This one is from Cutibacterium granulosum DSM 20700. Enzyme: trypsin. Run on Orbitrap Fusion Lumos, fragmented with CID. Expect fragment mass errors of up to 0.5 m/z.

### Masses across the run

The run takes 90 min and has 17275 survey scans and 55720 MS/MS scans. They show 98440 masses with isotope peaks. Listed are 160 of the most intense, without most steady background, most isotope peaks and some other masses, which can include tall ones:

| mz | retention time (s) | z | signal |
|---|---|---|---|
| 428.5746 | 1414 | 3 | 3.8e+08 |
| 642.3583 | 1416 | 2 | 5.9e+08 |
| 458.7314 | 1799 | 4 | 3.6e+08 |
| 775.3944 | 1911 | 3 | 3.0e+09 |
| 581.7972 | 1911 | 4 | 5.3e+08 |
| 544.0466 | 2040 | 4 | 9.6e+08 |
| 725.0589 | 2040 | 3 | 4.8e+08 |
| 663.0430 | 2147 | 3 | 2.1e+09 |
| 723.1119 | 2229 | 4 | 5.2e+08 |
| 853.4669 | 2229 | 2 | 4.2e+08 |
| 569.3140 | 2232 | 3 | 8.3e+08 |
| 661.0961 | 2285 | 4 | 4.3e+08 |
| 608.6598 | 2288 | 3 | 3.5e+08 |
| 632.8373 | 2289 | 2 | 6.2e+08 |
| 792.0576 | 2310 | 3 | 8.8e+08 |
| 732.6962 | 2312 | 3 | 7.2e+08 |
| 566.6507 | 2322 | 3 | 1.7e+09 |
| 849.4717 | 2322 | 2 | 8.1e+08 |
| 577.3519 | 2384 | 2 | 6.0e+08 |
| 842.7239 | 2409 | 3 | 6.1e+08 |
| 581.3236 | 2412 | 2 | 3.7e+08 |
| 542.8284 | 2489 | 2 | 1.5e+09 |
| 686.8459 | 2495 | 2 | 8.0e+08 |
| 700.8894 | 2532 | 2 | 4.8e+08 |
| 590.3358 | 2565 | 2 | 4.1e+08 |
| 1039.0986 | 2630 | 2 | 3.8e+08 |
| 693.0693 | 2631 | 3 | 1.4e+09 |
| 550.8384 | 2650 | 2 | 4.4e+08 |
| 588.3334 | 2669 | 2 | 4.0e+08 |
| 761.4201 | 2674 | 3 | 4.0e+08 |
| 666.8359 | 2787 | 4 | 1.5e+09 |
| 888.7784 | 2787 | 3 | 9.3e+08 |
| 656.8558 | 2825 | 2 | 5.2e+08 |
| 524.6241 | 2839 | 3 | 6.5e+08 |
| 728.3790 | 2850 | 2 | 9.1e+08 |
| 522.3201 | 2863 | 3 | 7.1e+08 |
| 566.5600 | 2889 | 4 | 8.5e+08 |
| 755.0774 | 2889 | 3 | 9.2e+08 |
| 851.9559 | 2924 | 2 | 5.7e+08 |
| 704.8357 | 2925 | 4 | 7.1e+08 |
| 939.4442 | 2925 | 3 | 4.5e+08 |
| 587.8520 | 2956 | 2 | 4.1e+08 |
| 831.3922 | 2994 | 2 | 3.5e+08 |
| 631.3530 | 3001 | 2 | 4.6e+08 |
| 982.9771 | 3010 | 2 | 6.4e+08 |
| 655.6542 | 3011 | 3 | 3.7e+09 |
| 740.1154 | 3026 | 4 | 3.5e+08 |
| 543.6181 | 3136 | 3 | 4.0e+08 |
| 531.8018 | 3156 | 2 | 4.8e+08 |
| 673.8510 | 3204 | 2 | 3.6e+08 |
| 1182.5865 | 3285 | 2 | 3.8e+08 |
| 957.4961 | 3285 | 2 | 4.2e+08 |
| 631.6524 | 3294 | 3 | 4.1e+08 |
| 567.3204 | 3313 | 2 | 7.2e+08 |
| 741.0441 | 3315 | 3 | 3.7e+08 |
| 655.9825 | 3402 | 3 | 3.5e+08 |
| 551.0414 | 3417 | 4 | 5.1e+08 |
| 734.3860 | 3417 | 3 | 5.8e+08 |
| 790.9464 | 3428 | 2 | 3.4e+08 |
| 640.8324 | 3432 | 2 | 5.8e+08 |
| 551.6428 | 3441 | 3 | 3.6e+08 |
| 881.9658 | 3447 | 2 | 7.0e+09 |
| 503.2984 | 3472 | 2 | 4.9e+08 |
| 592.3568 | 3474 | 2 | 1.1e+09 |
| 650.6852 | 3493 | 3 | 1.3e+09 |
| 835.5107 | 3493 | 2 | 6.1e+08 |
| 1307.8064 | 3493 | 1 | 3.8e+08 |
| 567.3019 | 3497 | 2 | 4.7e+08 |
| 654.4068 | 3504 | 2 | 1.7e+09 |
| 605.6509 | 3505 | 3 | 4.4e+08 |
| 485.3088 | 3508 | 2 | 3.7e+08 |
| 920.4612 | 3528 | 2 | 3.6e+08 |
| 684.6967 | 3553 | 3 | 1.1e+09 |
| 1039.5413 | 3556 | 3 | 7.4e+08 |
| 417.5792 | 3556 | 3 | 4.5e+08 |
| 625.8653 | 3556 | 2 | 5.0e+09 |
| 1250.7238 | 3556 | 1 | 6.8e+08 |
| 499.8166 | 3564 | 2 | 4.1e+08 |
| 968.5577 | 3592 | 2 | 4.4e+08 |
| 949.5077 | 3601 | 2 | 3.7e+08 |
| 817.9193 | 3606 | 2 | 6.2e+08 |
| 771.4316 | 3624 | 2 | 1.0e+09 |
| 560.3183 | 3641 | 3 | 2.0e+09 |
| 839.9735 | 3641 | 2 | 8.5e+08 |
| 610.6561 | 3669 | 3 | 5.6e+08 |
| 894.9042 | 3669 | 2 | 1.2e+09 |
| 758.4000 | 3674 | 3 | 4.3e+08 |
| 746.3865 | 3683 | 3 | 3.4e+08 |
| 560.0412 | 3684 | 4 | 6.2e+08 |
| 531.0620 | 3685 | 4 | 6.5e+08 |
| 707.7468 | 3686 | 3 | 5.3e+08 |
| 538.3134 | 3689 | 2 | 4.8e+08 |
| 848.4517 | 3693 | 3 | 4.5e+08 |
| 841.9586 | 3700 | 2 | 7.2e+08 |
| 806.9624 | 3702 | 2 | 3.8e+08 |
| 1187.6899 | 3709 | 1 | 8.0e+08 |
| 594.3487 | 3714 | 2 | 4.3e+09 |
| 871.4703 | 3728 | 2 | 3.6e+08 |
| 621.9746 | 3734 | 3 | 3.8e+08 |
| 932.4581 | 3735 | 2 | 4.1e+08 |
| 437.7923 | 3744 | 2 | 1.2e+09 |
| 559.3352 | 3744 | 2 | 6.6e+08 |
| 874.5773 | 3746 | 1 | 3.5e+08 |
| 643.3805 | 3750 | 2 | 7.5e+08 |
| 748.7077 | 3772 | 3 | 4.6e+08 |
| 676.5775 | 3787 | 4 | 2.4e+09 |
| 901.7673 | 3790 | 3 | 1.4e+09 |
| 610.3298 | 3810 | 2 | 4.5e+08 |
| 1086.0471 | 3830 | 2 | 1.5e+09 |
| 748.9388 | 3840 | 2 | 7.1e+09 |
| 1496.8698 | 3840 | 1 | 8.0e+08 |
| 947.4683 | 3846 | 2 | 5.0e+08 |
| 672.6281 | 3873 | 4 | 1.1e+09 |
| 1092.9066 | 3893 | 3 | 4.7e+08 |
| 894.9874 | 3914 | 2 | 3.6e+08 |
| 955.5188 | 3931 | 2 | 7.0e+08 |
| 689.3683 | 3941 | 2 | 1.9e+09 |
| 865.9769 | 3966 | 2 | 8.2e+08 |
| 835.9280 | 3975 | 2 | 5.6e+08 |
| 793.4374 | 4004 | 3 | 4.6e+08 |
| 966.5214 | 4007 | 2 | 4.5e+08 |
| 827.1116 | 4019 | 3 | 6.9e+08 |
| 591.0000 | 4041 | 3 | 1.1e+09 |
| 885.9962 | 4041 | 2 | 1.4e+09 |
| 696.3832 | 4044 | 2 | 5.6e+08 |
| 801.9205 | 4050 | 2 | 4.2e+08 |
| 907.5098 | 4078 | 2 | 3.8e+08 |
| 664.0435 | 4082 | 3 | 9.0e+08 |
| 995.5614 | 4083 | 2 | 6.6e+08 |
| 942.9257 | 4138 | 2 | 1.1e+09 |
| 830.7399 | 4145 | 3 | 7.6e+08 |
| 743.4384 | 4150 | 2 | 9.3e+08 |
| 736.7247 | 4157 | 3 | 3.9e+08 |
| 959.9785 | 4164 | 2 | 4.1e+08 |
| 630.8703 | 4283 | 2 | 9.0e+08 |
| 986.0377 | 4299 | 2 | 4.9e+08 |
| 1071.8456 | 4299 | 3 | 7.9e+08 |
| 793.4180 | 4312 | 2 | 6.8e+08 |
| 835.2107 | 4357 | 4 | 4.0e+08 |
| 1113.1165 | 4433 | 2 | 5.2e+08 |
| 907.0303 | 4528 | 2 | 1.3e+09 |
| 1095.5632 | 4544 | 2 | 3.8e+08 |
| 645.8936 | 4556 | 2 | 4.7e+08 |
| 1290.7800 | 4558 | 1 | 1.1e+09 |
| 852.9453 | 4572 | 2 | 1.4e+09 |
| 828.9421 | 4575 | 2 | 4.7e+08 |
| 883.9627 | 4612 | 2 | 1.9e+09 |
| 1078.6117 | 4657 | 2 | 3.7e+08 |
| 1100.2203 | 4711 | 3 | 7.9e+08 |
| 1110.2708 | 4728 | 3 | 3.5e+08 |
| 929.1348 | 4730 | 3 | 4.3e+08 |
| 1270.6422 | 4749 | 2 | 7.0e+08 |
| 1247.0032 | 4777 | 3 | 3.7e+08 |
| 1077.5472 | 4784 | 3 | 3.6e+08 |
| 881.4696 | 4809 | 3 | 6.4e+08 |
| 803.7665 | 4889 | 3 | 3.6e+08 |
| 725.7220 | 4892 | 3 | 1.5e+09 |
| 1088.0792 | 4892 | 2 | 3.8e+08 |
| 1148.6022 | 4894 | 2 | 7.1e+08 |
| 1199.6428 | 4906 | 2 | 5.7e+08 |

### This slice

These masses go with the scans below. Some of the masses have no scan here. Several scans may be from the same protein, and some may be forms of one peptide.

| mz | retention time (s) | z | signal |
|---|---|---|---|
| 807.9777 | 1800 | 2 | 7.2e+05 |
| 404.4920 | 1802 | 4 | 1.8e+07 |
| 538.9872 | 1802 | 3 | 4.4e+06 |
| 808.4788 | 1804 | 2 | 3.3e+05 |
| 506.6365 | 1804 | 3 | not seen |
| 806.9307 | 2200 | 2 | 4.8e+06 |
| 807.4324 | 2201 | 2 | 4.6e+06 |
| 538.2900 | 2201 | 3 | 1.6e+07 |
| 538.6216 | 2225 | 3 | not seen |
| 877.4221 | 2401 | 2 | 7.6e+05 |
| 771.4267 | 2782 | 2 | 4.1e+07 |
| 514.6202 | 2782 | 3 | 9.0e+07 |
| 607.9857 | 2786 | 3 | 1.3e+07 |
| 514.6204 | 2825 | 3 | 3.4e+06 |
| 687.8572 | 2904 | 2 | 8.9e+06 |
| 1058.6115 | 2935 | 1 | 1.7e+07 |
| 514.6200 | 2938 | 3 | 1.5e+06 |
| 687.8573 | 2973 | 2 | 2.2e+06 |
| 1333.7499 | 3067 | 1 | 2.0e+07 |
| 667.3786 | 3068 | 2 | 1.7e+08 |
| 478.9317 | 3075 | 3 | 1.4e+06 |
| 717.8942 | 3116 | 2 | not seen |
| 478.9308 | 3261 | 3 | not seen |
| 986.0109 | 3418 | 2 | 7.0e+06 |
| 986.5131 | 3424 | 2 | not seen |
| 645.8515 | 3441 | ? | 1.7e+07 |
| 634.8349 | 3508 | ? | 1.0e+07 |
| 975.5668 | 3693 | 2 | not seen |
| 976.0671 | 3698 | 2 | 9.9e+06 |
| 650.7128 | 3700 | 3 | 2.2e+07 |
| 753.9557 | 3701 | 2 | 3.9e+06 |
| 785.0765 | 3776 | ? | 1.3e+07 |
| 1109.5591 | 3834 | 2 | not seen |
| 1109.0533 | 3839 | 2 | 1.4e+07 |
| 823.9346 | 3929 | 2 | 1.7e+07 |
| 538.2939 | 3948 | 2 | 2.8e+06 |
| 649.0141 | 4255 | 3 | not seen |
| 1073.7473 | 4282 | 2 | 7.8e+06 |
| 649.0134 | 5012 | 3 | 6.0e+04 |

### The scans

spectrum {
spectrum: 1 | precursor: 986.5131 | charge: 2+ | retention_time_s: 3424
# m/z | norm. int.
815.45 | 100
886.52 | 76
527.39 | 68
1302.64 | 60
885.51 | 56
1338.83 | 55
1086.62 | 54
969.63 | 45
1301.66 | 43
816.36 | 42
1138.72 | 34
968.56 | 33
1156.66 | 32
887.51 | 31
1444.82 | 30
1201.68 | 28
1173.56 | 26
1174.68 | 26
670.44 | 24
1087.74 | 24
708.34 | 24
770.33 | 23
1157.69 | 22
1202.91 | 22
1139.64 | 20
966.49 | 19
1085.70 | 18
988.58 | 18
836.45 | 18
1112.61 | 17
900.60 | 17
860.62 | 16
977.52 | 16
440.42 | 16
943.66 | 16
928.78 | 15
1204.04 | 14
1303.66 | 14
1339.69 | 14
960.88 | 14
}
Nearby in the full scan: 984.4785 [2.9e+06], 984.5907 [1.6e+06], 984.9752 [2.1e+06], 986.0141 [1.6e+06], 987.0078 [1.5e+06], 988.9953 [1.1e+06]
Annotated peaks:
  815.45 y7
  886.52 y8 +A
  1173.56 y11 +GET
  1301.66 y13 +GA
  670.44 b7
  1085.70 b12
  1156.66 b13 +A
  440.42 b5-H2O
  966.49 b11-H2O
  1138.72 b13-H2O
  816.36 y7+i
  887.51 y8+i
  1139.64 b13-H2O+i
  1157.69 b13+i
Shortlist:
* SGSLILVGAGETAPADEDLR picked at isotope +1 (low)

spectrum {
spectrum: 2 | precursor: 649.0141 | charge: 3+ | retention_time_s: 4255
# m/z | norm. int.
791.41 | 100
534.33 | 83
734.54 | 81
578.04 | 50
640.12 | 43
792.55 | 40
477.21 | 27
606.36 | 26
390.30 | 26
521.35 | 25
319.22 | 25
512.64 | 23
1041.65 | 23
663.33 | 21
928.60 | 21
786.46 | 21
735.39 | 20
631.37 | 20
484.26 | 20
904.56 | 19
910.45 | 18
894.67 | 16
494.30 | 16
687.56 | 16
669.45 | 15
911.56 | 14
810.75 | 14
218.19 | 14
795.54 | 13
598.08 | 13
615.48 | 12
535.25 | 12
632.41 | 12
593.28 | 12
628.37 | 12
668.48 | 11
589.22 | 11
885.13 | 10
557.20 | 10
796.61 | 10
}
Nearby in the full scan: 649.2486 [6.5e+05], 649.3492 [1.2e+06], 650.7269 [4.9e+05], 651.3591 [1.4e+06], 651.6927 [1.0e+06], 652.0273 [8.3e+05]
Annotated peaks:
  218.19 y2 +AK
  319.22 y3 +T
  390.30 y4 +A
  477.21 y5 +S
  534.33 y6 +G
  663.33 y7 +E
  734.54 y8 +A
  791.41 y9 +G
  904.56 y10 +I
  928.60 b11
  1041.65 b12 +L
  521.35 b12^2
  578.04 b13^2 +I
  606.36 b14^2 +G
  885.13 y20-H2O^2
  669.45 b8-H2O
  786.46 b9 or y17^2
  535.25 y6+i
  735.39 y8+i
  792.55 y9+i
Shortlist:
* SASGADVVVAALIGAEGSATAK (very high)

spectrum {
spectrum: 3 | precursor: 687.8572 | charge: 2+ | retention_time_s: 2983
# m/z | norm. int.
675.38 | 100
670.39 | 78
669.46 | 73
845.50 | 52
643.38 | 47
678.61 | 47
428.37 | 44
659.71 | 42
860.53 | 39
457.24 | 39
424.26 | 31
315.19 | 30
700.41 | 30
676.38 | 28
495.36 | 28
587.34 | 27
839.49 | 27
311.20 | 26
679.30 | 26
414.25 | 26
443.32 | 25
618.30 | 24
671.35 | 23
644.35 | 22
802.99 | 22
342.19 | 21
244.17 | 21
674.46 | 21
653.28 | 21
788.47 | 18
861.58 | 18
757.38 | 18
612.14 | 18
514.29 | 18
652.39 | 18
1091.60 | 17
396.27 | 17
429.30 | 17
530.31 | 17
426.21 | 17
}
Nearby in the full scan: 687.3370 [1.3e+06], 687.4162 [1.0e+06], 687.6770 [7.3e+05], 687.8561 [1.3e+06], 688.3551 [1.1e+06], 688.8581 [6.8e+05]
Annotated peaks:
  618.30 y6
  675.38 y7 +G
  788.47 y8 +I
  845.50 y9 +G
  1091.60 y11 +DM
  530.31 b5
  587.34 b6 +G
  700.41 b7 +I
  757.38 b8 +G
  443.32 y4-NH3
  514.29 y5-NH3
  678.61 precursor-H2O^2
  676.38 y7+i
Shortlist:
* VAIDMGIGSAEGVR (high)

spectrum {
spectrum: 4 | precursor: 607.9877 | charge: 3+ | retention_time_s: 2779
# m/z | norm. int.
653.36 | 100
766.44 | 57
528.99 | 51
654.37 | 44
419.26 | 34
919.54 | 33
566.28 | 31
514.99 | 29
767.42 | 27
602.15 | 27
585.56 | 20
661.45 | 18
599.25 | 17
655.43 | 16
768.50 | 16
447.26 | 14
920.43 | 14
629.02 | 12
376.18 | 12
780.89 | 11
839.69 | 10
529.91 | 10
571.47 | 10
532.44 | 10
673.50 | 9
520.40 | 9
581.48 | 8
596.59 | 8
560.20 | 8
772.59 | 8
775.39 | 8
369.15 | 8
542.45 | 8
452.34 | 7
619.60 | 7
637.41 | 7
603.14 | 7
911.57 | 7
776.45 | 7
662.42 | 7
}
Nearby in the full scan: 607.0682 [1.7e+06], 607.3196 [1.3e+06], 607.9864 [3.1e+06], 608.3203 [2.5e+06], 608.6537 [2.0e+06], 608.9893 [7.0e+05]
Annotated peaks: none
Shortlist: no reliable match

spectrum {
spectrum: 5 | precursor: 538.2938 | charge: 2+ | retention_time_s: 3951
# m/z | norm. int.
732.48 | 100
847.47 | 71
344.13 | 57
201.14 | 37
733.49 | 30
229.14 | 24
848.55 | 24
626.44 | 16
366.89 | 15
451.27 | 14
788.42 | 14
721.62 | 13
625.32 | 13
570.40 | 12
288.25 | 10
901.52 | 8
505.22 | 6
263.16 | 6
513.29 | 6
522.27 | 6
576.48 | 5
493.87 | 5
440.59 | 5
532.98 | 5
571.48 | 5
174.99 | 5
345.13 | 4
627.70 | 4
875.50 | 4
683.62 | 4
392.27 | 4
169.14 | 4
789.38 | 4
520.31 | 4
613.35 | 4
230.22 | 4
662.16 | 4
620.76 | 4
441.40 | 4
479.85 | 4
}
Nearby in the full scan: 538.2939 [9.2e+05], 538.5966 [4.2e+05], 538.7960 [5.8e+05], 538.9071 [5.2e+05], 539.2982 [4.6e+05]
Annotated peaks:
  174.99 y1 +R
  288.25 y2 +L
  451.27 y3 +Y
  522.27 y4 +A
  732.48 y6 +PI
  366.89 y6^2
  847.47 y7 +D
  229.14 b2 +DL
  344.13 b3 +D
  625.32 b6 +PIA
  788.42 b7 +Y
  901.52 b8 +L
  505.22 y4-NH3
  201.14 a2
  733.49 y6+i
  789.38 b7+i
  848.55 y7+i
Shortlist:
* DLDPIAYLR (very high)

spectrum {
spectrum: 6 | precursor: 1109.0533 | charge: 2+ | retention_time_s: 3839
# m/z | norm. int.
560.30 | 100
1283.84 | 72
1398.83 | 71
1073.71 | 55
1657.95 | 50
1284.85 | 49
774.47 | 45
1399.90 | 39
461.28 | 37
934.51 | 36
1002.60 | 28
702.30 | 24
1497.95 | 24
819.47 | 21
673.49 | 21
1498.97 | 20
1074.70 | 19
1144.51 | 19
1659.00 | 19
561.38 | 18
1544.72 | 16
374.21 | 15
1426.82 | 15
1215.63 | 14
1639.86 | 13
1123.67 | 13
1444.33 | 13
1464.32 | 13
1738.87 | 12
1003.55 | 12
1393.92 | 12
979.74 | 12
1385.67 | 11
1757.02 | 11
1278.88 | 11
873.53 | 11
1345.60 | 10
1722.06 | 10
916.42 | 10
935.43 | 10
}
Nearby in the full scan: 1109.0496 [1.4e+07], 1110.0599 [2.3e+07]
Annotated peaks:
  374.21 y3 +QAR
  461.28 y4 +S
  673.49 y6 +IV
  774.47 y7 +T
  873.53 y8 +V
  1002.60 y9 +E
  1073.71 y10 +A
  1283.84 y12 +PI
  1398.83 y13 +D
  1497.95 y14 +V
  1657.95 y15 +C[Carbamidomethyl]
  819.47 b7
  934.51 b8 +D
  1144.51 b10 +PI
  1215.63 b11 +A
  1544.72 b14 +EVT
  1757.02 b16 +IV
  702.30 b6-H2O
  916.42 b8-H2O
  1639.86 b15-H2O
  1738.87 b16-H2O
  560.30 b5 or y5
  935.43 b8+i
  1074.70 y10+i
  1284.85 y12+i
  1399.90 y13+i
  1498.97 y14+i
  1659.00 y15+i
Shortlist:
* ITESEC[Carbamidomethyl]VDPIAEVTIVSQAR (high)

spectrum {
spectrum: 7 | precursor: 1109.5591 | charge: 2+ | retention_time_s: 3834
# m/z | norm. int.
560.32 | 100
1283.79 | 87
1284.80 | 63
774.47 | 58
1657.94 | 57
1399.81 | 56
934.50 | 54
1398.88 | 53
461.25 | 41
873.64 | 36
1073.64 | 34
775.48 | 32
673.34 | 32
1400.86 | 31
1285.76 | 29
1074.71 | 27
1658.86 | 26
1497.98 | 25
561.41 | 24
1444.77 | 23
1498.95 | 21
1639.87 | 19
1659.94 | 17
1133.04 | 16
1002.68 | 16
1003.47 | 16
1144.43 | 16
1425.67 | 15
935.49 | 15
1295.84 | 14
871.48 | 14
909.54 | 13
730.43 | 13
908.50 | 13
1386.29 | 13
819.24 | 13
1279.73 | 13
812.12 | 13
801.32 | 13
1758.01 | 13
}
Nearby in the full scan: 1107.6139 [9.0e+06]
Annotated peaks:
  461.25 y4
  673.34 y6 +IV
  774.47 y7 +T
  873.64 y8 +V
  1002.68 y9 +E
  1073.64 y10 +A
  1283.79 y12 +PI
  1398.88 y13 +D
  1497.98 y14 +V
  1657.94 y15 +C[Carbamidomethyl]
  819.24 b7
  934.50 b8 +D
  1144.43 b10 +PI
  801.32 b7-H2O
  1425.67 b13-H2O
  560.32 y5 or b5
  1639.87 b15-H2O or y15-H2O
  775.48 y7+i
  935.49 b8+i
  1074.71 y10+i
  1284.80 y12+i
  1399.81 y13+i
  1498.95 y14+i
  1658.86 y15+i
Shortlist:
* ITESEC[Carbamidomethyl]VDPIAEVTIVSQAR picked at isotope +1 (very high)

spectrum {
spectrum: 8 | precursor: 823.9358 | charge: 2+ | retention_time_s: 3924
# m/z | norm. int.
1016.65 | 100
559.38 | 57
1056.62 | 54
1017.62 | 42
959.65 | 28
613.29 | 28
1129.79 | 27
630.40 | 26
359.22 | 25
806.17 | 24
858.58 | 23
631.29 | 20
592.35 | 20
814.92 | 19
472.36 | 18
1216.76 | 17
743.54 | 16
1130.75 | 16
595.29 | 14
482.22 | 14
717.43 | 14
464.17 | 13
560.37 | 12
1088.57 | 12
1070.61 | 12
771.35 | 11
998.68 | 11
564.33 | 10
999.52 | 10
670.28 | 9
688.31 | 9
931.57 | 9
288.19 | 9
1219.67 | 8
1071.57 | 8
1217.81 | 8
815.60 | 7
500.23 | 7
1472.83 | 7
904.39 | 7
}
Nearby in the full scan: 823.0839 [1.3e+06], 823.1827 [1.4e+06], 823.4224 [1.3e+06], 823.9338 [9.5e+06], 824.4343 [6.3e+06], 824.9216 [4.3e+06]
Annotated peaks:
  288.19 y2 +IR
  359.22 y3 +A
  472.36 y4 +L
  559.38 y5 +S
  630.40 y6 +A
  743.54 y7 +L
  858.58 y8 +D
  959.65 y9 +T
  1016.65 y10 +G
  1129.79 y11 +L
  1216.76 y12 +S
  688.31 b7
  904.39 b9 +TD
  1088.57 b11 +LA
  1472.83 b15
  998.68 y10-H2O
  500.23 b5-H2O
  613.29 b6-H2O
  670.28 b7-H2O
  771.35 b8-H2O
  1070.61 b11-H2O
  814.92 precursor-H2O^2
  560.37 y5+i
  1130.75 y11+i
  1217.81 y12+i
Shortlist:
* EAETSLGTDLASLAIR (very high)

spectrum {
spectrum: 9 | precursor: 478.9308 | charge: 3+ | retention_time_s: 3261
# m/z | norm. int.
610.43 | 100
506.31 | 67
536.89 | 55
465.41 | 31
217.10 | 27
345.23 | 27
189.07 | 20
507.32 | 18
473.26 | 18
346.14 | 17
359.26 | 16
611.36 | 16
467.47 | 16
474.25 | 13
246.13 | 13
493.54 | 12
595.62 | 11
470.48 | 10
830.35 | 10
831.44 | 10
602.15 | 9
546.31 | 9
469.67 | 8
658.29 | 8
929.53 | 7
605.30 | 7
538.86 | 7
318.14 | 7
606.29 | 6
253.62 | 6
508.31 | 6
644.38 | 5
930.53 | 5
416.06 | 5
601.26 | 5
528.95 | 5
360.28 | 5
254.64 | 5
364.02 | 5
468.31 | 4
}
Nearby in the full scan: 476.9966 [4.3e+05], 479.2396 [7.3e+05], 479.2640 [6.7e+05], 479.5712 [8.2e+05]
Annotated peaks:
  246.13 y2 +AR
  359.26 y3 +L
  506.31 y4 +F
  253.62 y4^2
  605.30 y5 +V
  644.38 b6
  830.35 b8 +DA
  929.53 b9 +V
  465.41 b9^2
  538.86 b10^2 +F
  595.62 b11^2 +L
  473.26 precursor-H2O^3
  360.28 y3+i
  507.32 y4+i
  930.53 b9+i
Shortlist:
* KAEIMADAVFLAR (high)

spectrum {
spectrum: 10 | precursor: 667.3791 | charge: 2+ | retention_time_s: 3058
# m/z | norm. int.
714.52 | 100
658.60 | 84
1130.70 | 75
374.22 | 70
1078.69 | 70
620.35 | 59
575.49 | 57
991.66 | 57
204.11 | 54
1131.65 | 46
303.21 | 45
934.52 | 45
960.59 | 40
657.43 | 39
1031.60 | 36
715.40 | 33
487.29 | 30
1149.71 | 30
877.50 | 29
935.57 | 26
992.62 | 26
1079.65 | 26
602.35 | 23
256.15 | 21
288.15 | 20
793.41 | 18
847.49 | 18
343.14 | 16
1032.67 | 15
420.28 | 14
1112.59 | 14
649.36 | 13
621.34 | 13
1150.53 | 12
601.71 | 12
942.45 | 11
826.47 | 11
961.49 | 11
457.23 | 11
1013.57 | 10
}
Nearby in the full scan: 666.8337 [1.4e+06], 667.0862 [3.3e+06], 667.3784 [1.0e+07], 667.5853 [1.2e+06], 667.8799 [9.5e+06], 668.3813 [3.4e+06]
Annotated peaks:
  204.11 y2 +GK
  303.21 y3 +V
  374.22 y4 +A
  487.29 y5 +L
  657.43 y7 +GL
  714.52 y8 +G
  877.50 y9 +Y
  934.52 y10 +G
  991.66 y11 +G
  1078.69 y12 +S
  1149.71 y13 +A
  575.49 y13^2
  256.15 b3 +ALA
  343.14 b4 +S
  457.23 b6 +GG
  620.35 b7 +Y
  847.49 b10 +GGL
  960.59 b11 +L
  1031.60 b12 +A
  1130.70 b13 +V
  602.35 b7-H2O
  942.45 b11-H2O
  1013.57 b12-H2O
  1112.59 b13-H2O
  649.36 a8
  658.60 precursor-H2O^2
  621.34 b7+i
  715.40 y8+i
  935.57 y10+i
  961.49 b11+i
  992.62 y11+i
  1032.67 b12+i
  1079.65 y12+i
  1131.65 b13+i
  1150.53 y13+i
Shortlist:
* ALASGGYGGLLAVGK (very high)

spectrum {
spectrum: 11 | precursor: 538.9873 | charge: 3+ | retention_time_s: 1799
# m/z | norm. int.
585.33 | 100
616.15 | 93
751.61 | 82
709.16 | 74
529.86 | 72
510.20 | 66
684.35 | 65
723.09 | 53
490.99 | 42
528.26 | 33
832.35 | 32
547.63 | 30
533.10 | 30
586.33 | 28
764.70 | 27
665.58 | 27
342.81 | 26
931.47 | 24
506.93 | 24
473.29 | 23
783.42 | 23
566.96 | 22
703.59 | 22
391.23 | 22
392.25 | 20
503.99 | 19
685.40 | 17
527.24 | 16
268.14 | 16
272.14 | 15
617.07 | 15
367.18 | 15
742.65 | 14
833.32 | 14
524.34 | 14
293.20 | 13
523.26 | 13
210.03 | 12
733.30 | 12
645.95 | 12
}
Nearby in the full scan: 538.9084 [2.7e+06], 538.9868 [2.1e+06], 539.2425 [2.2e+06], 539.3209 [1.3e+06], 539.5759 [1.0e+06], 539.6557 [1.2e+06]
Annotated peaks:
  490.99 y9^2
  547.63 y10^2 +L
  616.15 y11^2 +H
  665.58 y12^2 +V
  709.16 y13^2 +S
  473.29 y13^3
  506.93 y14^3 +T
  268.14 b3-H2O
  367.18 b4-H2O or b7^2
  533.10 precursor-H2O^3
Shortlist:
* PTSVHLPVTARPALR (very high)

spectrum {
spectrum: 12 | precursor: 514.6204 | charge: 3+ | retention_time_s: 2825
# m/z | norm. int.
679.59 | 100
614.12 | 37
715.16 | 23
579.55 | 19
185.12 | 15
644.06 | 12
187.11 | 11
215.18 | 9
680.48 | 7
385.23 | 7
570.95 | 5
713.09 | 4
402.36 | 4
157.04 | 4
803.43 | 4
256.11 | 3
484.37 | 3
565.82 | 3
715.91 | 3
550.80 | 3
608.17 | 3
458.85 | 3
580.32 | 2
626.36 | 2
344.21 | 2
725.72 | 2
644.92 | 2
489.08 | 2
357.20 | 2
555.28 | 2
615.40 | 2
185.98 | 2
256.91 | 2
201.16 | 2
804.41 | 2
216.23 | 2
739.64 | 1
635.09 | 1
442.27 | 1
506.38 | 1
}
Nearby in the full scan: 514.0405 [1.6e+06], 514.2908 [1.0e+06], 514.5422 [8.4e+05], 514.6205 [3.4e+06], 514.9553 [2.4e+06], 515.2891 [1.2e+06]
Annotated peaks:
  803.43 y7
  402.36 y7^2
  458.85 y8^2 +L
  550.80 y10^2 +AL
  579.55 y11^2 +G
  644.06 y12^2 +E
  679.59 y13^2 +A
  715.16 y14^2 +A
  185.12 b2 +IA
  256.11 b3 +A
  385.23 b4 +E
  442.27 b5 +G
  626.36 b7 +AL
  804.41 y7+i
Shortlist:
* IAAEGALLGAYHISR (very high)

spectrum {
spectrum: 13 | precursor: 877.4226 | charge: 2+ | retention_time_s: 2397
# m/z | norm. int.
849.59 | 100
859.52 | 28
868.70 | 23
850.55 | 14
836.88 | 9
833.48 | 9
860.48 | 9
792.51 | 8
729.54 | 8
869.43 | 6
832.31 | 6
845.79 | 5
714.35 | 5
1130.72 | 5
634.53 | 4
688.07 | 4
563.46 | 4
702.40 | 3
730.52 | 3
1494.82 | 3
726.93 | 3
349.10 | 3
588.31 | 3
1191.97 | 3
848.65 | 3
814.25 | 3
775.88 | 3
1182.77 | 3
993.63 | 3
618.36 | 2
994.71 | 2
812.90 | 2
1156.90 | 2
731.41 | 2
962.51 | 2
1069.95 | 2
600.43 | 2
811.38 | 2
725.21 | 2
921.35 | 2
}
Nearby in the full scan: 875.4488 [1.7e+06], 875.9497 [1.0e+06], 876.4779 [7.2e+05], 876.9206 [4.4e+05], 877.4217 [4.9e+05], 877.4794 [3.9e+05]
Annotated peaks: none
Shortlist: unknown

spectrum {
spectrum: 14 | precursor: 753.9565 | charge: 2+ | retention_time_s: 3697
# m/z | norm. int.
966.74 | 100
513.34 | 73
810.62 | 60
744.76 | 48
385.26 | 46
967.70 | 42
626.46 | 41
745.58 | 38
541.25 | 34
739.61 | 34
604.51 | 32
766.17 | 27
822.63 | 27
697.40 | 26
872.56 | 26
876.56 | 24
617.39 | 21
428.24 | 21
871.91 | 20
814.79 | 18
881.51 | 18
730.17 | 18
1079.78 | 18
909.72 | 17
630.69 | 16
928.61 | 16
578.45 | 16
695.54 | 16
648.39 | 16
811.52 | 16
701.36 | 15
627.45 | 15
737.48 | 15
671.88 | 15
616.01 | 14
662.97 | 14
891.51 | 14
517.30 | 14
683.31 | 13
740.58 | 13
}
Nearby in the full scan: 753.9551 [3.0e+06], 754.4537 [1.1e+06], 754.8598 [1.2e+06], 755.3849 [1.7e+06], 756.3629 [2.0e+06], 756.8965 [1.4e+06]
Annotated peaks:
  385.26 y3 +PLR
  513.34 y4 +K
  626.46 y5 +L
  739.61 y6 +I
  810.62 y7 +A
  909.72 y8 +V
  966.74 y9 +G
  1079.78 y10 +I
  604.51 y11^2 +Q
  428.24 b4
  541.25 b5 +I
  697.40 b7 +GV
  881.51 b9 +AI
  744.76 precursor-H2O^2
  627.45 y5+i
  740.58 y6+i
  811.52 y7+i
  967.70 y9+i
Shortlist:
* PSDQIGVAILKPLR (very high)

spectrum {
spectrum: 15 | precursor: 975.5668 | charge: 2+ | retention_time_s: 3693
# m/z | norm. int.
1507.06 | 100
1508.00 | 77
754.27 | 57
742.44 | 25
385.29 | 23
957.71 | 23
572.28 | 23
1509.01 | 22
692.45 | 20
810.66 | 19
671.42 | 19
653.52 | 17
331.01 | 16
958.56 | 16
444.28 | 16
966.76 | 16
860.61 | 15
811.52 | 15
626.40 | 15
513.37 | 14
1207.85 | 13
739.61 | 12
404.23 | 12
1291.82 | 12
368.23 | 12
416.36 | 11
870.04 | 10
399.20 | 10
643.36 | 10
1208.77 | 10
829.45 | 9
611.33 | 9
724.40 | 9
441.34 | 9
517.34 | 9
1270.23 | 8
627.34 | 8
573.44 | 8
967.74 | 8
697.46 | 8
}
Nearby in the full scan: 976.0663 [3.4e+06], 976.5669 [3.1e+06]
Relative to scan 14, this peptide measures about 443.22 Da heavier. Recurring here: that scan's y3, y4, y5, y6 and y7.
Annotated peaks:
  385.29 y3 +PLR
  513.37 y4 +K
  626.40 y5 +L
  739.61 y6 +I
  810.66 y7 +A
  1207.85 y11
  1507.06 y14 +PSD
  754.27 y14^2
  444.28 b5
  368.23 y3-NH3
  611.33 b7-NH3
  416.36 a5
  1208.77 y11+i
  1508.00 y14+i
Shortlist:
* GMAAIPSDQIGVAILKPLR (very high)

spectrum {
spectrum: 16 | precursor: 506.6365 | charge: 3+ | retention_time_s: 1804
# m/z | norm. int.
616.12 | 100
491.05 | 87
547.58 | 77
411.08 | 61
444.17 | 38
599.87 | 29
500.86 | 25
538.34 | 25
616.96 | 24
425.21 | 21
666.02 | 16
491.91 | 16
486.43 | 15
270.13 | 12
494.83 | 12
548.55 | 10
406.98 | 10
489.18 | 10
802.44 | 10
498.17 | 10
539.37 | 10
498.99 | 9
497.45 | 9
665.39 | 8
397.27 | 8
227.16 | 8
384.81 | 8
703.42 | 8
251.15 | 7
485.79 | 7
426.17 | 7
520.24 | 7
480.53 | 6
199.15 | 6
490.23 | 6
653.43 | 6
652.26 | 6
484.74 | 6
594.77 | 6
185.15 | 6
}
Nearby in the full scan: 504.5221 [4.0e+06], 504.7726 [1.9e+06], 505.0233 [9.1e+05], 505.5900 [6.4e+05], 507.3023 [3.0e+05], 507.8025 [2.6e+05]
Annotated peaks:
  491.05 y9^2
  547.58 y10^2 +L
  444.17 y12^3 +VH
  425.21 b4
  538.34 b5 +L
  520.24 b5-H2O
  397.27 a4
  411.08 y11^3 or b12^3
  616.12 y11^2 or b12^2
  665.39 y12^2 or y6-H2O
  500.86 precursor-H2O^3
  426.17 b4+i
  539.37 b5+i
Shortlist:
* TSVHLPVTARPALR (moderate)

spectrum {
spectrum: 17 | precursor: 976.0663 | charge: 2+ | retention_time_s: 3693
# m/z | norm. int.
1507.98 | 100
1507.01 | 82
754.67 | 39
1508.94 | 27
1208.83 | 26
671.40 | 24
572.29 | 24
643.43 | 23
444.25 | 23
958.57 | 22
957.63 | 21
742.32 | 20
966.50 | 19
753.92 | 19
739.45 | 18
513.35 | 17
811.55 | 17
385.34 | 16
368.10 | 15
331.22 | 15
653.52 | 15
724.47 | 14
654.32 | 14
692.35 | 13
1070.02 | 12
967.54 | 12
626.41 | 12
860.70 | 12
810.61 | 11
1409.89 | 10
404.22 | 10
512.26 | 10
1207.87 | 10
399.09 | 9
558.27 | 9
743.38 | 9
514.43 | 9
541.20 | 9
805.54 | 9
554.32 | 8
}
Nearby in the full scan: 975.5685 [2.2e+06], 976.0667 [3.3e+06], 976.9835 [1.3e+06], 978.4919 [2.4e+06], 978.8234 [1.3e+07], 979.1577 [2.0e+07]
Annotated peaks:
  385.34 y3 +PLR
  513.35 y4 +K
  626.41 y5 +L
  739.45 y6 +I
  810.61 y7 +A
  1207.87 y11
  1409.89 y13 +SD
  1507.01 y14 +P
  753.92 y14^2
  331.22 b4
  444.25 b5 +I
  541.20 b6 +P
Shortlist:
* GMAAIPSDQIGVAILKPLR picked at isotope +1 (very high)

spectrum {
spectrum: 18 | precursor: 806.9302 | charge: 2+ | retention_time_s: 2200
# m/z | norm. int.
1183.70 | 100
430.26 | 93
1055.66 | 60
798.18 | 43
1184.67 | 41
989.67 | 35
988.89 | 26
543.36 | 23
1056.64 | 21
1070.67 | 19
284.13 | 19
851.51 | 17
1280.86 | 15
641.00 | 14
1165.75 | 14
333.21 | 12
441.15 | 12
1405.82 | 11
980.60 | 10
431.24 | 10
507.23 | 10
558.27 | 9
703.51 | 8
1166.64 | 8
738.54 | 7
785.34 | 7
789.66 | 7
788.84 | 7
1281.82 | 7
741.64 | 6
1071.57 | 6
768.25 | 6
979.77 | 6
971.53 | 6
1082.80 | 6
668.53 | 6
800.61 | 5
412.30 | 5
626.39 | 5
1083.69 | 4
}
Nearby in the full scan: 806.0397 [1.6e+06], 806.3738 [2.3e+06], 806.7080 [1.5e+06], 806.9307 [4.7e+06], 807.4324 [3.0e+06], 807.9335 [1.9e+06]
Annotated peaks:
  543.36 y4
  1055.66 y10
  741.64 y15^2
  558.27 b6
  971.53 b11
  1070.67 b12 +V
  333.21 b4 or y2
  430.26 b5 or y3
  641.00 y12^2 or b14^2
  1165.75 b13-H2O or y11-H2O
  1183.70 y11 or b13
  1280.86 y12 or b14
  798.18 precursor-H2O^2
  1056.64 y10+i
  1071.57 b12+i
Shortlist:
* MGGSPKPGSTAVLPWK (very high)

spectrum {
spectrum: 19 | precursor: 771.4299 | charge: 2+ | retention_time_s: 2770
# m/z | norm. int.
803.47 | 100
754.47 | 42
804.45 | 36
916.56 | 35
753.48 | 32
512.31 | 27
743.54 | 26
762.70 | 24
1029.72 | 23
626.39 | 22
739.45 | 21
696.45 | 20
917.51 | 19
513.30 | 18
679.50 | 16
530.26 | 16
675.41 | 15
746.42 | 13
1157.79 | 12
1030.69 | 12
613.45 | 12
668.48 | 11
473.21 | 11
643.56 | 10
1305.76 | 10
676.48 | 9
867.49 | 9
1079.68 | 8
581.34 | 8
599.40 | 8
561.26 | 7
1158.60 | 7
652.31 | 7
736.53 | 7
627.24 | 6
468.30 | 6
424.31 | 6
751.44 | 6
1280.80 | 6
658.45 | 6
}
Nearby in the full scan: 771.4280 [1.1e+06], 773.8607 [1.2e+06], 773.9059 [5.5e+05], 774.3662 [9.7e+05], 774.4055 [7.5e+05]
The same neutral mass as scan 12, at another charge. Shared peaks include scan 12's b7, y7 and y13^2.
Annotated peaks:
  512.31 y4
  675.41 y5 +Y
  746.42 y6 +A
  803.47 y7 +G
  916.56 y8 +L
  1029.72 y9 +L
  1157.79 y11 +GA
  679.50 y13^2 +AE
  513.30 b6
  626.39 b7 +L
  739.45 b8 +L
  867.49 b10 +GA
  1280.80 b13 +YHI
  658.45 y5-NH3
  424.31 b5-H2O
  762.70 precursor-H2O^2
  627.24 b7+i
  804.45 y7+i
  917.51 y8+i
  1158.60 y11+i
Shortlist:
* IAAEGALLGAYHISR (very high)

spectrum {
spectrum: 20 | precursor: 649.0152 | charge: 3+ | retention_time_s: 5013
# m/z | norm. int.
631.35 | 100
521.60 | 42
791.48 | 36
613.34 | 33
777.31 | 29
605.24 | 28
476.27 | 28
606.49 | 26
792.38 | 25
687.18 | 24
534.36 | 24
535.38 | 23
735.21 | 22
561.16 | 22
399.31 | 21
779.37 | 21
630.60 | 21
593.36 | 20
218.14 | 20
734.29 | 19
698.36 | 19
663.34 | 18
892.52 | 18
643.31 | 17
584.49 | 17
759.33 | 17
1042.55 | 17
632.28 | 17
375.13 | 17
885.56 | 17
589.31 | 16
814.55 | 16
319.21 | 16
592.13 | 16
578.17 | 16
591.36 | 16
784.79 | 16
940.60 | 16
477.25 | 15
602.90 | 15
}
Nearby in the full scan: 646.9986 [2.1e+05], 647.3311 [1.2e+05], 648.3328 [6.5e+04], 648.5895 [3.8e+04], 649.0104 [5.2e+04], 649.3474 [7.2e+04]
Same precursor as scan 2, but 13 min later. Recurring here: scan 2's b13^2, b14^2, y2, y3, y6, y7, y8 and y9.
Annotated peaks:
  218.14 y2 +AK
  319.21 y3 +T
  534.36 y6 +GSA
  663.34 y7 +E
  734.29 y8 +A
  791.48 y9 +G
  687.18 b8
  521.60 b12^2
  578.17 b13^2 +I
  606.49 b14^2 +G
  735.21 b17^2 +AEG
  643.31 precursor-H2O^3
Shortlist:
* SASGADVVVAALIGAEGSATAK (high)

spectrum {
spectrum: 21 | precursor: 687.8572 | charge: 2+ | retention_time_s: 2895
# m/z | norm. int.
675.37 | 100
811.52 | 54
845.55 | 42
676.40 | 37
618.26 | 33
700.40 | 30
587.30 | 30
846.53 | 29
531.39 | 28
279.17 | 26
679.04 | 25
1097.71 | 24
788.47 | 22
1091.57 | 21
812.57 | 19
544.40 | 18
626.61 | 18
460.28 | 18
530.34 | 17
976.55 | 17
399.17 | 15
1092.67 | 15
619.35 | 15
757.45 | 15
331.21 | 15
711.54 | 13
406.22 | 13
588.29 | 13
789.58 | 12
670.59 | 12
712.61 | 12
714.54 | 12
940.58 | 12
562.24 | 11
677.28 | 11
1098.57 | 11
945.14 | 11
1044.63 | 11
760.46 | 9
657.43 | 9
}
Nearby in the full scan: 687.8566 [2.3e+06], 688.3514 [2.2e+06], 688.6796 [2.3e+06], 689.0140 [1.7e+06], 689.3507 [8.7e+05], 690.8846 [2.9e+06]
Same precursor as scan 3. Shared peaks include scan 3's b6, b7, b8, y6, y7, y8, y9 and y11.
Annotated peaks:
  331.21 y3 +GVR
  460.28 y4 +E
  531.39 y5 +A
  618.26 y6 +S
  675.37 y7 +G
  788.47 y8 +I
  845.55 y9 +G
  976.55 y10 +M
  1091.57 y11 +D
  399.17 b4
  530.34 b5 +M
  587.30 b6 +G
  700.40 b7 +I
  757.45 b8 +G
  1044.63 b11 +SAE
  679.04 precursor-H2O^2
  588.29 b6+i
  619.35 y6+i
  676.40 y7+i
  789.58 y8+i
  846.53 y9+i
  1092.67 y11+i
Shortlist:
* VAIDMGIGSAEGVR (very high)

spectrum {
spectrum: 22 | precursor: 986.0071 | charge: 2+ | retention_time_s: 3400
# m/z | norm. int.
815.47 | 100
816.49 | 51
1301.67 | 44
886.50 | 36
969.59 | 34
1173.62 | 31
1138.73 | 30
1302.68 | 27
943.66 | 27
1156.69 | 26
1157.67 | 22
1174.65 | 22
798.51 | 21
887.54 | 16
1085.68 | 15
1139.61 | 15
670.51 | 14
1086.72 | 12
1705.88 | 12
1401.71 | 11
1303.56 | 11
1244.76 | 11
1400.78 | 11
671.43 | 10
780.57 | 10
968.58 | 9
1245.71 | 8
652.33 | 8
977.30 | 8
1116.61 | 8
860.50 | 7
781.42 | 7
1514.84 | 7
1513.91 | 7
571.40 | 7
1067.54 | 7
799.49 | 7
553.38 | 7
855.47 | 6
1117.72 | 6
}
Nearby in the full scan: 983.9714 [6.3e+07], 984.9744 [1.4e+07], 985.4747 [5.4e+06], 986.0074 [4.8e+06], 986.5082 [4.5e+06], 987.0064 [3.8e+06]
Annotated peaks:
  815.47 y7
  886.50 y8 +A
  1116.61 y10 +ET
  1173.62 y11 +G
  1244.76 y12 +A
  1301.67 y13 +G
  1400.78 y14 +V
  1513.91 y15 +L
  571.40 b6
  670.51 b7 +V
  798.51 b9 +GA
  855.47 b10 +G
  1085.68 b12 +ET
  1156.69 b13 +A
  969.59 y9-H2O
  553.38 b6-H2O
  780.57 b9-H2O
  1067.54 b12-H2O
  1138.73 b13-H2O
  977.30 precursor-H2O^2
  799.49 b9+i
  816.49 y7+i
  887.54 y8+i
  1086.72 b12+i
  1117.72 y10+i
  1139.61 b13-H2O+i
  1157.67 b13+i
  1174.65 y11+i
  1245.71 y12+i
  1302.68 y13+i
  1401.71 y14+i
  1514.84 y15+i
Shortlist:
* SGSLILVGAGETAPADEDLR (high)

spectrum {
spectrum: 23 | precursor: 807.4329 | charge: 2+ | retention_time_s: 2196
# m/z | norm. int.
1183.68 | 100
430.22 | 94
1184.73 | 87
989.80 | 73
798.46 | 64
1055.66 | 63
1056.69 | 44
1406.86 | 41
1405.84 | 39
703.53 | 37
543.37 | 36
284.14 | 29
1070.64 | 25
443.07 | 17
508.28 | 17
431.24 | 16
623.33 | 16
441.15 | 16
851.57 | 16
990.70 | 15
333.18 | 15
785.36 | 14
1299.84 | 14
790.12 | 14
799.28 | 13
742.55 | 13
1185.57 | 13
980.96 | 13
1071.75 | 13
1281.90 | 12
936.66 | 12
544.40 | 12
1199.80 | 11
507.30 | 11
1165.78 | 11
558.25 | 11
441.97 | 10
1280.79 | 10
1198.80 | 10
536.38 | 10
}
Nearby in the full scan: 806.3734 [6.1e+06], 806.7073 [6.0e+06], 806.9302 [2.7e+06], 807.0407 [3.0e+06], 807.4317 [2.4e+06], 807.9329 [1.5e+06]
Annotated peaks:
  543.37 y4
  1055.66 y10
  1183.68 y11 +K
  1280.79 y12 +P
  558.25 b6
  1070.64 b12
  333.18 b4 or y2
  430.22 b5 or y3
  1165.78 y11-H2O or b13-H2O
  544.40 y4+i
  1056.69 y10+i
  1071.75 b12+i
  1184.73 y11+i
Shortlist:
* MGGSPKPGSTAVLPWK picked at isotope +1 (high)

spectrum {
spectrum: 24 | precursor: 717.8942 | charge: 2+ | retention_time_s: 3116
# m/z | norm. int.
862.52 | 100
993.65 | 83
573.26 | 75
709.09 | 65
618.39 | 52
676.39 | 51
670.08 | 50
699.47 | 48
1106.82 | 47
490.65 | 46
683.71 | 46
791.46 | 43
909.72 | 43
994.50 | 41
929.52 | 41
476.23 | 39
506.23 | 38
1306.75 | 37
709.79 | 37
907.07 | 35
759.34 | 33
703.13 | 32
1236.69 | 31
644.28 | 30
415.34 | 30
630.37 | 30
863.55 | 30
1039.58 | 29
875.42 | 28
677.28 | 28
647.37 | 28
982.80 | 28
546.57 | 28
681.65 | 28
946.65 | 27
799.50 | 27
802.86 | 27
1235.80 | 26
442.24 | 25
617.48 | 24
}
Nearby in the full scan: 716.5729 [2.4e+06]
Same neutral mass as scan 9, in a different charge state, but 2 min earlier. The peaks in common include that scan's b6, b9 and y4.
Annotated peaks:
  506.23 y4
  676.39 y6 +AV
  791.46 y7 +D
  862.52 y8 +A
  993.65 y9 +M
  1106.82 y10 +I
  1235.80 y11 +E
  618.39 y11^2
  1306.75 y12 +A
  442.24 b4
  573.26 b5 +M
  644.28 b6 +A
  759.34 b7 +D
  929.52 b9 +AV
  709.09 precursor-H2O^2
  677.28 y6+i
  863.55 y8+i
  994.50 y9+i
Shortlist:
* KAEIMADAVFLAR (very high)

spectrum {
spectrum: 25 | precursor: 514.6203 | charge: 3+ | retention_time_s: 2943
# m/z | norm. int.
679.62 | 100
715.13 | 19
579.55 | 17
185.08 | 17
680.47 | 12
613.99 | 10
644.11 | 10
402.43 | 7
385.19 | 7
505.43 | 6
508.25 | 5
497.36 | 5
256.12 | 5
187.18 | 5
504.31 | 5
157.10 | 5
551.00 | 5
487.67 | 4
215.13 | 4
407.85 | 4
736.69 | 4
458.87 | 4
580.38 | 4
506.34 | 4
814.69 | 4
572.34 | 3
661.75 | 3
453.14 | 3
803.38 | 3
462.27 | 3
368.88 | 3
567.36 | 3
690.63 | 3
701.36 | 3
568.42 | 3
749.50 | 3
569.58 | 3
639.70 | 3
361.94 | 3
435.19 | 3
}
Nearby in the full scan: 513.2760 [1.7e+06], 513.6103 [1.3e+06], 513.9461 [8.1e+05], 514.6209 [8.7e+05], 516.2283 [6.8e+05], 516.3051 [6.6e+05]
The same precursor as scan 12, but 2 min later. Recurring here: scan 12's b4, y7, y8^2, y10^2, y11^2, y12^2, y13^2 and y14^2.
Annotated peaks:
  803.38 y7
  458.87 y8^2 +L
  551.00 y10^2 +AL
  579.55 y11^2 +G
  644.11 y12^2 +E
  679.62 y13^2 +A
  715.13 y14^2 +A
  185.08 b2 +IA
  256.12 b3 +A
  385.19 b4 +E
Shortlist:
* IAAEGALLGAYHISR (very high)

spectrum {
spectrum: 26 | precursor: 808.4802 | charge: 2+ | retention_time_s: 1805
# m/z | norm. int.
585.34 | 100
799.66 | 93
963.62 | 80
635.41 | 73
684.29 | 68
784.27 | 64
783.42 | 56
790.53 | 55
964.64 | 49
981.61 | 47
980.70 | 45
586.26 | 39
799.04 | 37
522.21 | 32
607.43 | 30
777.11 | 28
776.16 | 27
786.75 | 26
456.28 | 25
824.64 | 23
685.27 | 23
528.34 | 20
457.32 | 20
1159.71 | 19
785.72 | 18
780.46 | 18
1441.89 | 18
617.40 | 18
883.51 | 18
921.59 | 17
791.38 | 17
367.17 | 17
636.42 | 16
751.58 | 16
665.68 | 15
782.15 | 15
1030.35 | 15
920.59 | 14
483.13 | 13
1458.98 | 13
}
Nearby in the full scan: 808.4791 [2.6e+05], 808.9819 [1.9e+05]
Annotated peaks:
  456.28 y4
  784.27 y7 +TAR
  883.51 y8 +V
  980.70 y9 +P
  665.68 y12^2 +VHL
  522.21 b5
  635.41 b6 +L
  1159.71 b11
  367.17 b4-H2O
  617.40 b6-H2O
  607.43 a6
  799.04 precursor-H2O^2
  636.42 b6+i
Shortlist:
* PTSVHLPVTARPALR picked at isotope +1 (high)

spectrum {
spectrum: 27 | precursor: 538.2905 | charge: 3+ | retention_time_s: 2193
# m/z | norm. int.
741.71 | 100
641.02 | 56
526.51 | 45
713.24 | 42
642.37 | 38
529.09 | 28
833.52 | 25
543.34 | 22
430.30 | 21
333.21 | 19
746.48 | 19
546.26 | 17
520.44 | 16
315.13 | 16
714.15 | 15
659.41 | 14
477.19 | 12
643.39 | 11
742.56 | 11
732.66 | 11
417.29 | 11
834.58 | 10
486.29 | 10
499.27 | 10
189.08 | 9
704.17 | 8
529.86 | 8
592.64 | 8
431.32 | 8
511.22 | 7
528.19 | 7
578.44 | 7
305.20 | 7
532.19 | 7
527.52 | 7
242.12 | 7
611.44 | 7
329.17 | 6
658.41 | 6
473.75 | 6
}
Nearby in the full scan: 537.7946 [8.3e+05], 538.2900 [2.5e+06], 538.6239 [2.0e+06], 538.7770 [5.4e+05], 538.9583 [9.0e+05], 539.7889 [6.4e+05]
Annotated peaks:
  333.21 y2 +WK
  430.30 y3 +P
  543.34 y4 +L
  642.37 y5 +V
  528.19 y10^2
  713.24 y14^2
  741.71 y15^2 +G
  189.08 b2 +MG
  486.29 b11^2
  732.66 y15-H2O^2
  305.20 a4
  315.13 b4-H2O or y2-H2O
  641.02 y12^2 or b14^2
  431.32 y3+i
  643.39 y5+i
Shortlist:
* MGGSPKPGSTAVLPWK (very high)

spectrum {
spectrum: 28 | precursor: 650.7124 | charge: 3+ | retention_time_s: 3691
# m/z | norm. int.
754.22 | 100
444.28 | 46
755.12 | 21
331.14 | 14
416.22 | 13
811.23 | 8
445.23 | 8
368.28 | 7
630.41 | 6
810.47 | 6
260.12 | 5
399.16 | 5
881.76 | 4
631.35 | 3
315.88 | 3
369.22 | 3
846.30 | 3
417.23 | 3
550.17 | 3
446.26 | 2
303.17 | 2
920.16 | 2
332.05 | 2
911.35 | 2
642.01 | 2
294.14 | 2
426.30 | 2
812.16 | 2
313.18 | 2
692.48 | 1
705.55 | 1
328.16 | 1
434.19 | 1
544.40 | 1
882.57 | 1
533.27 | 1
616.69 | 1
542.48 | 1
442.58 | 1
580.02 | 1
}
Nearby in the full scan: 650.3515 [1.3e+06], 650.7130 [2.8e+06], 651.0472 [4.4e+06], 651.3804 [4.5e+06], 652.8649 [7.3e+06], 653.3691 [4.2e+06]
Annotated peaks:
  754.22 y14^2
  846.30 y16^2 +AI
  881.76 y17^2 +A
  260.12 b3 +GMA
  331.14 b4 +A
  444.28 b5 +I
  368.28 y3-NH3
  303.17 a4
  416.22 a5
  445.23 b5+i
Shortlist:
* GMAAIPSDQIGVAILKPLR (high)

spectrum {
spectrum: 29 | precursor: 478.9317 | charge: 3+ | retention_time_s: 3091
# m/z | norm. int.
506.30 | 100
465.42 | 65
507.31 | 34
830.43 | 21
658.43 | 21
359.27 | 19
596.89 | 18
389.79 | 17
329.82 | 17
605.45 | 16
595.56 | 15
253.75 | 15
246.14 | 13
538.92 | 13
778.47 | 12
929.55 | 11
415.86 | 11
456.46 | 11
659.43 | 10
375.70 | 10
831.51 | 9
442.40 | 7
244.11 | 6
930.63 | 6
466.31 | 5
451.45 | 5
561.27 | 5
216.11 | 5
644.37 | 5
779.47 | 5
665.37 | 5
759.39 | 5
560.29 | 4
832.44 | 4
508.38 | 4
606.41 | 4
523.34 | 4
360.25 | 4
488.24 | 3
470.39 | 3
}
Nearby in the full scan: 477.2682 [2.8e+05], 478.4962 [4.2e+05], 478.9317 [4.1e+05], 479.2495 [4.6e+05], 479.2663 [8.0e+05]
Same neutral mass as scan 24, at another charge and at about the same time. Shared peaks include scan 24's b4, b6, b7, b9 and y4.
Annotated peaks:
  246.14 y2 +AR
  359.27 y3 +L
  506.30 y4 +F
  253.75 y4^2
  605.45 y5 +V
  442.40 b4
  644.37 b6 +MA
  759.39 b7 +D
  830.43 b8 +A
  415.86 b8^2
  929.55 b9 +V
  465.42 b9^2
  538.92 b10^2 +F
  595.56 b11^2 +L
  456.46 b9-H2O^2
  360.25 y3+i
  507.31 y4+i
  606.41 y5+i
  831.51 b8+i
  930.63 b9+i
Shortlist:
* KAEIMADAVFLAR (very high)

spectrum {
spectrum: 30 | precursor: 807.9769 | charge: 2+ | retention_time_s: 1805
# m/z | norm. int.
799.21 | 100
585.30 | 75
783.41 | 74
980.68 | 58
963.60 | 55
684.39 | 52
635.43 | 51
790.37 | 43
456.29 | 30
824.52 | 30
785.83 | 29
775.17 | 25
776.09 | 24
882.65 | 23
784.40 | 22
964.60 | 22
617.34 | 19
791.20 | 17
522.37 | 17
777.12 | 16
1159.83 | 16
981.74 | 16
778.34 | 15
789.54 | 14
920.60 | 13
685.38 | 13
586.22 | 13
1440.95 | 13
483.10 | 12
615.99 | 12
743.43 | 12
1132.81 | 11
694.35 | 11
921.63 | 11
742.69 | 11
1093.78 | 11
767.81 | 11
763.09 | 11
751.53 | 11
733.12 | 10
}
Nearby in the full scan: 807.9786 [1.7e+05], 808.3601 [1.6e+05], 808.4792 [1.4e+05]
Annotated peaks:
  456.29 y4
  980.68 y9
  1093.78 y10 +L
  615.99 y11^2 +H
  522.37 b5
  635.43 b6 +L
  1159.83 b11
  1440.95 b14 +PAL
  617.34 b6-H2O
  799.21 precursor-H2O^2
  981.74 y9+i
Shortlist:
* PTSVHLPVTARPALR (high)

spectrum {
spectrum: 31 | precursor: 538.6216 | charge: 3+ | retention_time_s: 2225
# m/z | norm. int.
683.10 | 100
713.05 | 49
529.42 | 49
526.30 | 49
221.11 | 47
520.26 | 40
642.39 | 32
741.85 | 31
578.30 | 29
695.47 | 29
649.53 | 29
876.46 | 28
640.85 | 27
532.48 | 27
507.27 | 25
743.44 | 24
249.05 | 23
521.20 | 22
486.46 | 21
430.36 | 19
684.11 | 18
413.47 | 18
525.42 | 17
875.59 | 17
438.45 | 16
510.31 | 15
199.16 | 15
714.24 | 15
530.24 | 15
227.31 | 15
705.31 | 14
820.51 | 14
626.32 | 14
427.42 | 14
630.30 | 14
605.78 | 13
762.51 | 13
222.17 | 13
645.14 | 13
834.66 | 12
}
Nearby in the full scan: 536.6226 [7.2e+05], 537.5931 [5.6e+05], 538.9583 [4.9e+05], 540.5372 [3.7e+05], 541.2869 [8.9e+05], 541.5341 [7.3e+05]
Annotated peaks:
  642.39 y5
  713.05 y14^2
  741.85 y15^2 +G
  486.46 b11^2
  525.42 y4-H2O
  695.47 y6-H2O
  430.36 y3 or b5
  640.85 b14^2 or y12^2
  532.48 precursor-H2O^3
Shortlist:
* MGGSPKPGSTAVLPWK picked at isotope +1 (low)

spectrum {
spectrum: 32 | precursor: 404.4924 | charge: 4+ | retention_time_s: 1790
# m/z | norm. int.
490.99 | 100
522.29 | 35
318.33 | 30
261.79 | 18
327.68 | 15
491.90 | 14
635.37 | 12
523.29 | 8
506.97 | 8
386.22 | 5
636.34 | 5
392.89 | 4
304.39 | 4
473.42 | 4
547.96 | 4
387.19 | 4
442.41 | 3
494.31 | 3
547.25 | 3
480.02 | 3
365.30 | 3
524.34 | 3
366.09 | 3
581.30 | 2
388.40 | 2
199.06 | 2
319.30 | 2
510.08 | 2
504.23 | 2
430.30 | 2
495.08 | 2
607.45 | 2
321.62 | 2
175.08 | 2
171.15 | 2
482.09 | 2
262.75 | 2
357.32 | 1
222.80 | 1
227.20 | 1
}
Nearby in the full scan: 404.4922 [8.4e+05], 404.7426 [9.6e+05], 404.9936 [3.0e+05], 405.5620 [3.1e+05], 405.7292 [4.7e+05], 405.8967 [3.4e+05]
The same neutral mass as scan 11, at another charge and at about the same time. Shared peaks include that scan's y9^2, y10^2 and y14^3.
Annotated peaks:
  392.89 y7^2
  442.41 y8^2 +V
  490.99 y9^2 +P
  327.68 y9^3
  547.25 y10^2 +L
  506.97 y14^3
  199.06 b2 +PT
  522.29 b5 +SVH
  261.79 b5^2
  635.37 b6 +L
  318.33 b6^2
  523.29 b5+i
  636.34 b6+i
Shortlist:
* PTSVHLPVTARPALR (very high)

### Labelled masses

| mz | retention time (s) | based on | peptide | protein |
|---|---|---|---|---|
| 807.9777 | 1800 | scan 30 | PTSVHLPVTARPALR | pepA |
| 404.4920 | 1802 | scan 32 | PTSVHLPVTARPALR | pepA |
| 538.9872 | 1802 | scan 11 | PTSVHLPVTARPALR | pepA |
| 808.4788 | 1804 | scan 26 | PTSVHLPVTARPALR picked at isotope +1 | pepA |
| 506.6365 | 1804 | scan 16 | TSVHLPVTARPALR (uncertain) | pepA, if the peptide is right |
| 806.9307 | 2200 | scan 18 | MGGSPKPGSTAVLPWK | pepA |
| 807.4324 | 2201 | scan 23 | MGGSPKPGSTAVLPWK picked at isotope +1 | pepA |
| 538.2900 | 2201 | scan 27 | MGGSPKPGSTAVLPWK | pepA |
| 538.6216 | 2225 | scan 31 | MGGSPKPGSTAVLPWK picked at isotope +1 (only a guess) | pepA, if the peptide is right |
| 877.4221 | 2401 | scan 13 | unassigned | - |
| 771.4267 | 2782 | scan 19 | IAAEGALLGAYHISR | pepA |
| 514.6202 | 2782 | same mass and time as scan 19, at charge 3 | IAAEGALLGAYHISR | pepA |
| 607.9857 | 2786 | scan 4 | unassigned | - |
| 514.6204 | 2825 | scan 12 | IAAEGALLGAYHISR | pepA |
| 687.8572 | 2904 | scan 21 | VAIDMGIGSAEGVR | pepA |
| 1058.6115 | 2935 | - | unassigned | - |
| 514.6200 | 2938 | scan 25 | IAAEGALLGAYHISR | pepA |
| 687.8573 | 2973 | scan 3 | VAIDMGIGSAEGVR | pepA |
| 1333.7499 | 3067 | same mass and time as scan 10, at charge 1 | ALASGGYGGLLAVGK | pepA |
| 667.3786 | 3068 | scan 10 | ALASGGYGGLLAVGK | pepA |
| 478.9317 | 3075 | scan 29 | KAEIMADAVFLAR | pepA |
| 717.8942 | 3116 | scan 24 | KAEIMADAVFLAR | pepA |
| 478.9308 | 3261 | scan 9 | KAEIMADAVFLAR | pepA |
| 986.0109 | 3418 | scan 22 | SGSLILVGAGETAPADEDLR | pepA |
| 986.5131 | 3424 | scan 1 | SGSLILVGAGETAPADEDLR picked at isotope +1 (uncertain) | pepA, if the peptide is right |
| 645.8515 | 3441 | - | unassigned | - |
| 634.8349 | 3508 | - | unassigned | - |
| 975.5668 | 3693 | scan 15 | GMAAIPSDQIGVAILKPLR | nrdR |
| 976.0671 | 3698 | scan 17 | GMAAIPSDQIGVAILKPLR picked at isotope +1 | nrdR |
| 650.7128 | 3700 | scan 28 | GMAAIPSDQIGVAILKPLR | nrdR |
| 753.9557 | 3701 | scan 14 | PSDQIGVAILKPLR | nrdR |
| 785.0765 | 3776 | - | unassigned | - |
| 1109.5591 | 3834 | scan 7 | ITESEC[Carbamidomethyl]VDPIAEVTIVSQAR picked at isotope +1 | pepA |
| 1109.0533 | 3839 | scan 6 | ITESEC[Carbamidomethyl]VDPIAEVTIVSQAR | pepA |
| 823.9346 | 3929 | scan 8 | EAETSLGTDLASLAIR | pepA |
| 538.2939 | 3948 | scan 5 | DLDPIAYLR | nrdR |
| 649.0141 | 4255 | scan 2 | SASGADVVVAALIGAEGSATAK | pepA |
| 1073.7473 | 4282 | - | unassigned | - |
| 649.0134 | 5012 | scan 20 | SASGADVVVAALIGAEGSATAK | pepA |

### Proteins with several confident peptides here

- Scans 2, 3, 6, 7, 8, 9, 10, 11, 12, 18, 19, 20, 21, 22, 23, 24, 25, 26, 27, 29, 30 and 32: 10 peptides of Probable cytosol aminopeptidase (pepA, A0A9X5LTS8). These scans cover residues 5-19, 23-44, 55-106, 127-175, 183-195 and 233-247 of its 508 residues. Scans 1, 16 and 31 may belong here too.
- Scans 5, 14, 15, 17 and 28: 3 peptides of Transcriptional repressor NrdR (nrdR, U1F2Y4). These scans cover residues 53-80 of its 128 residues.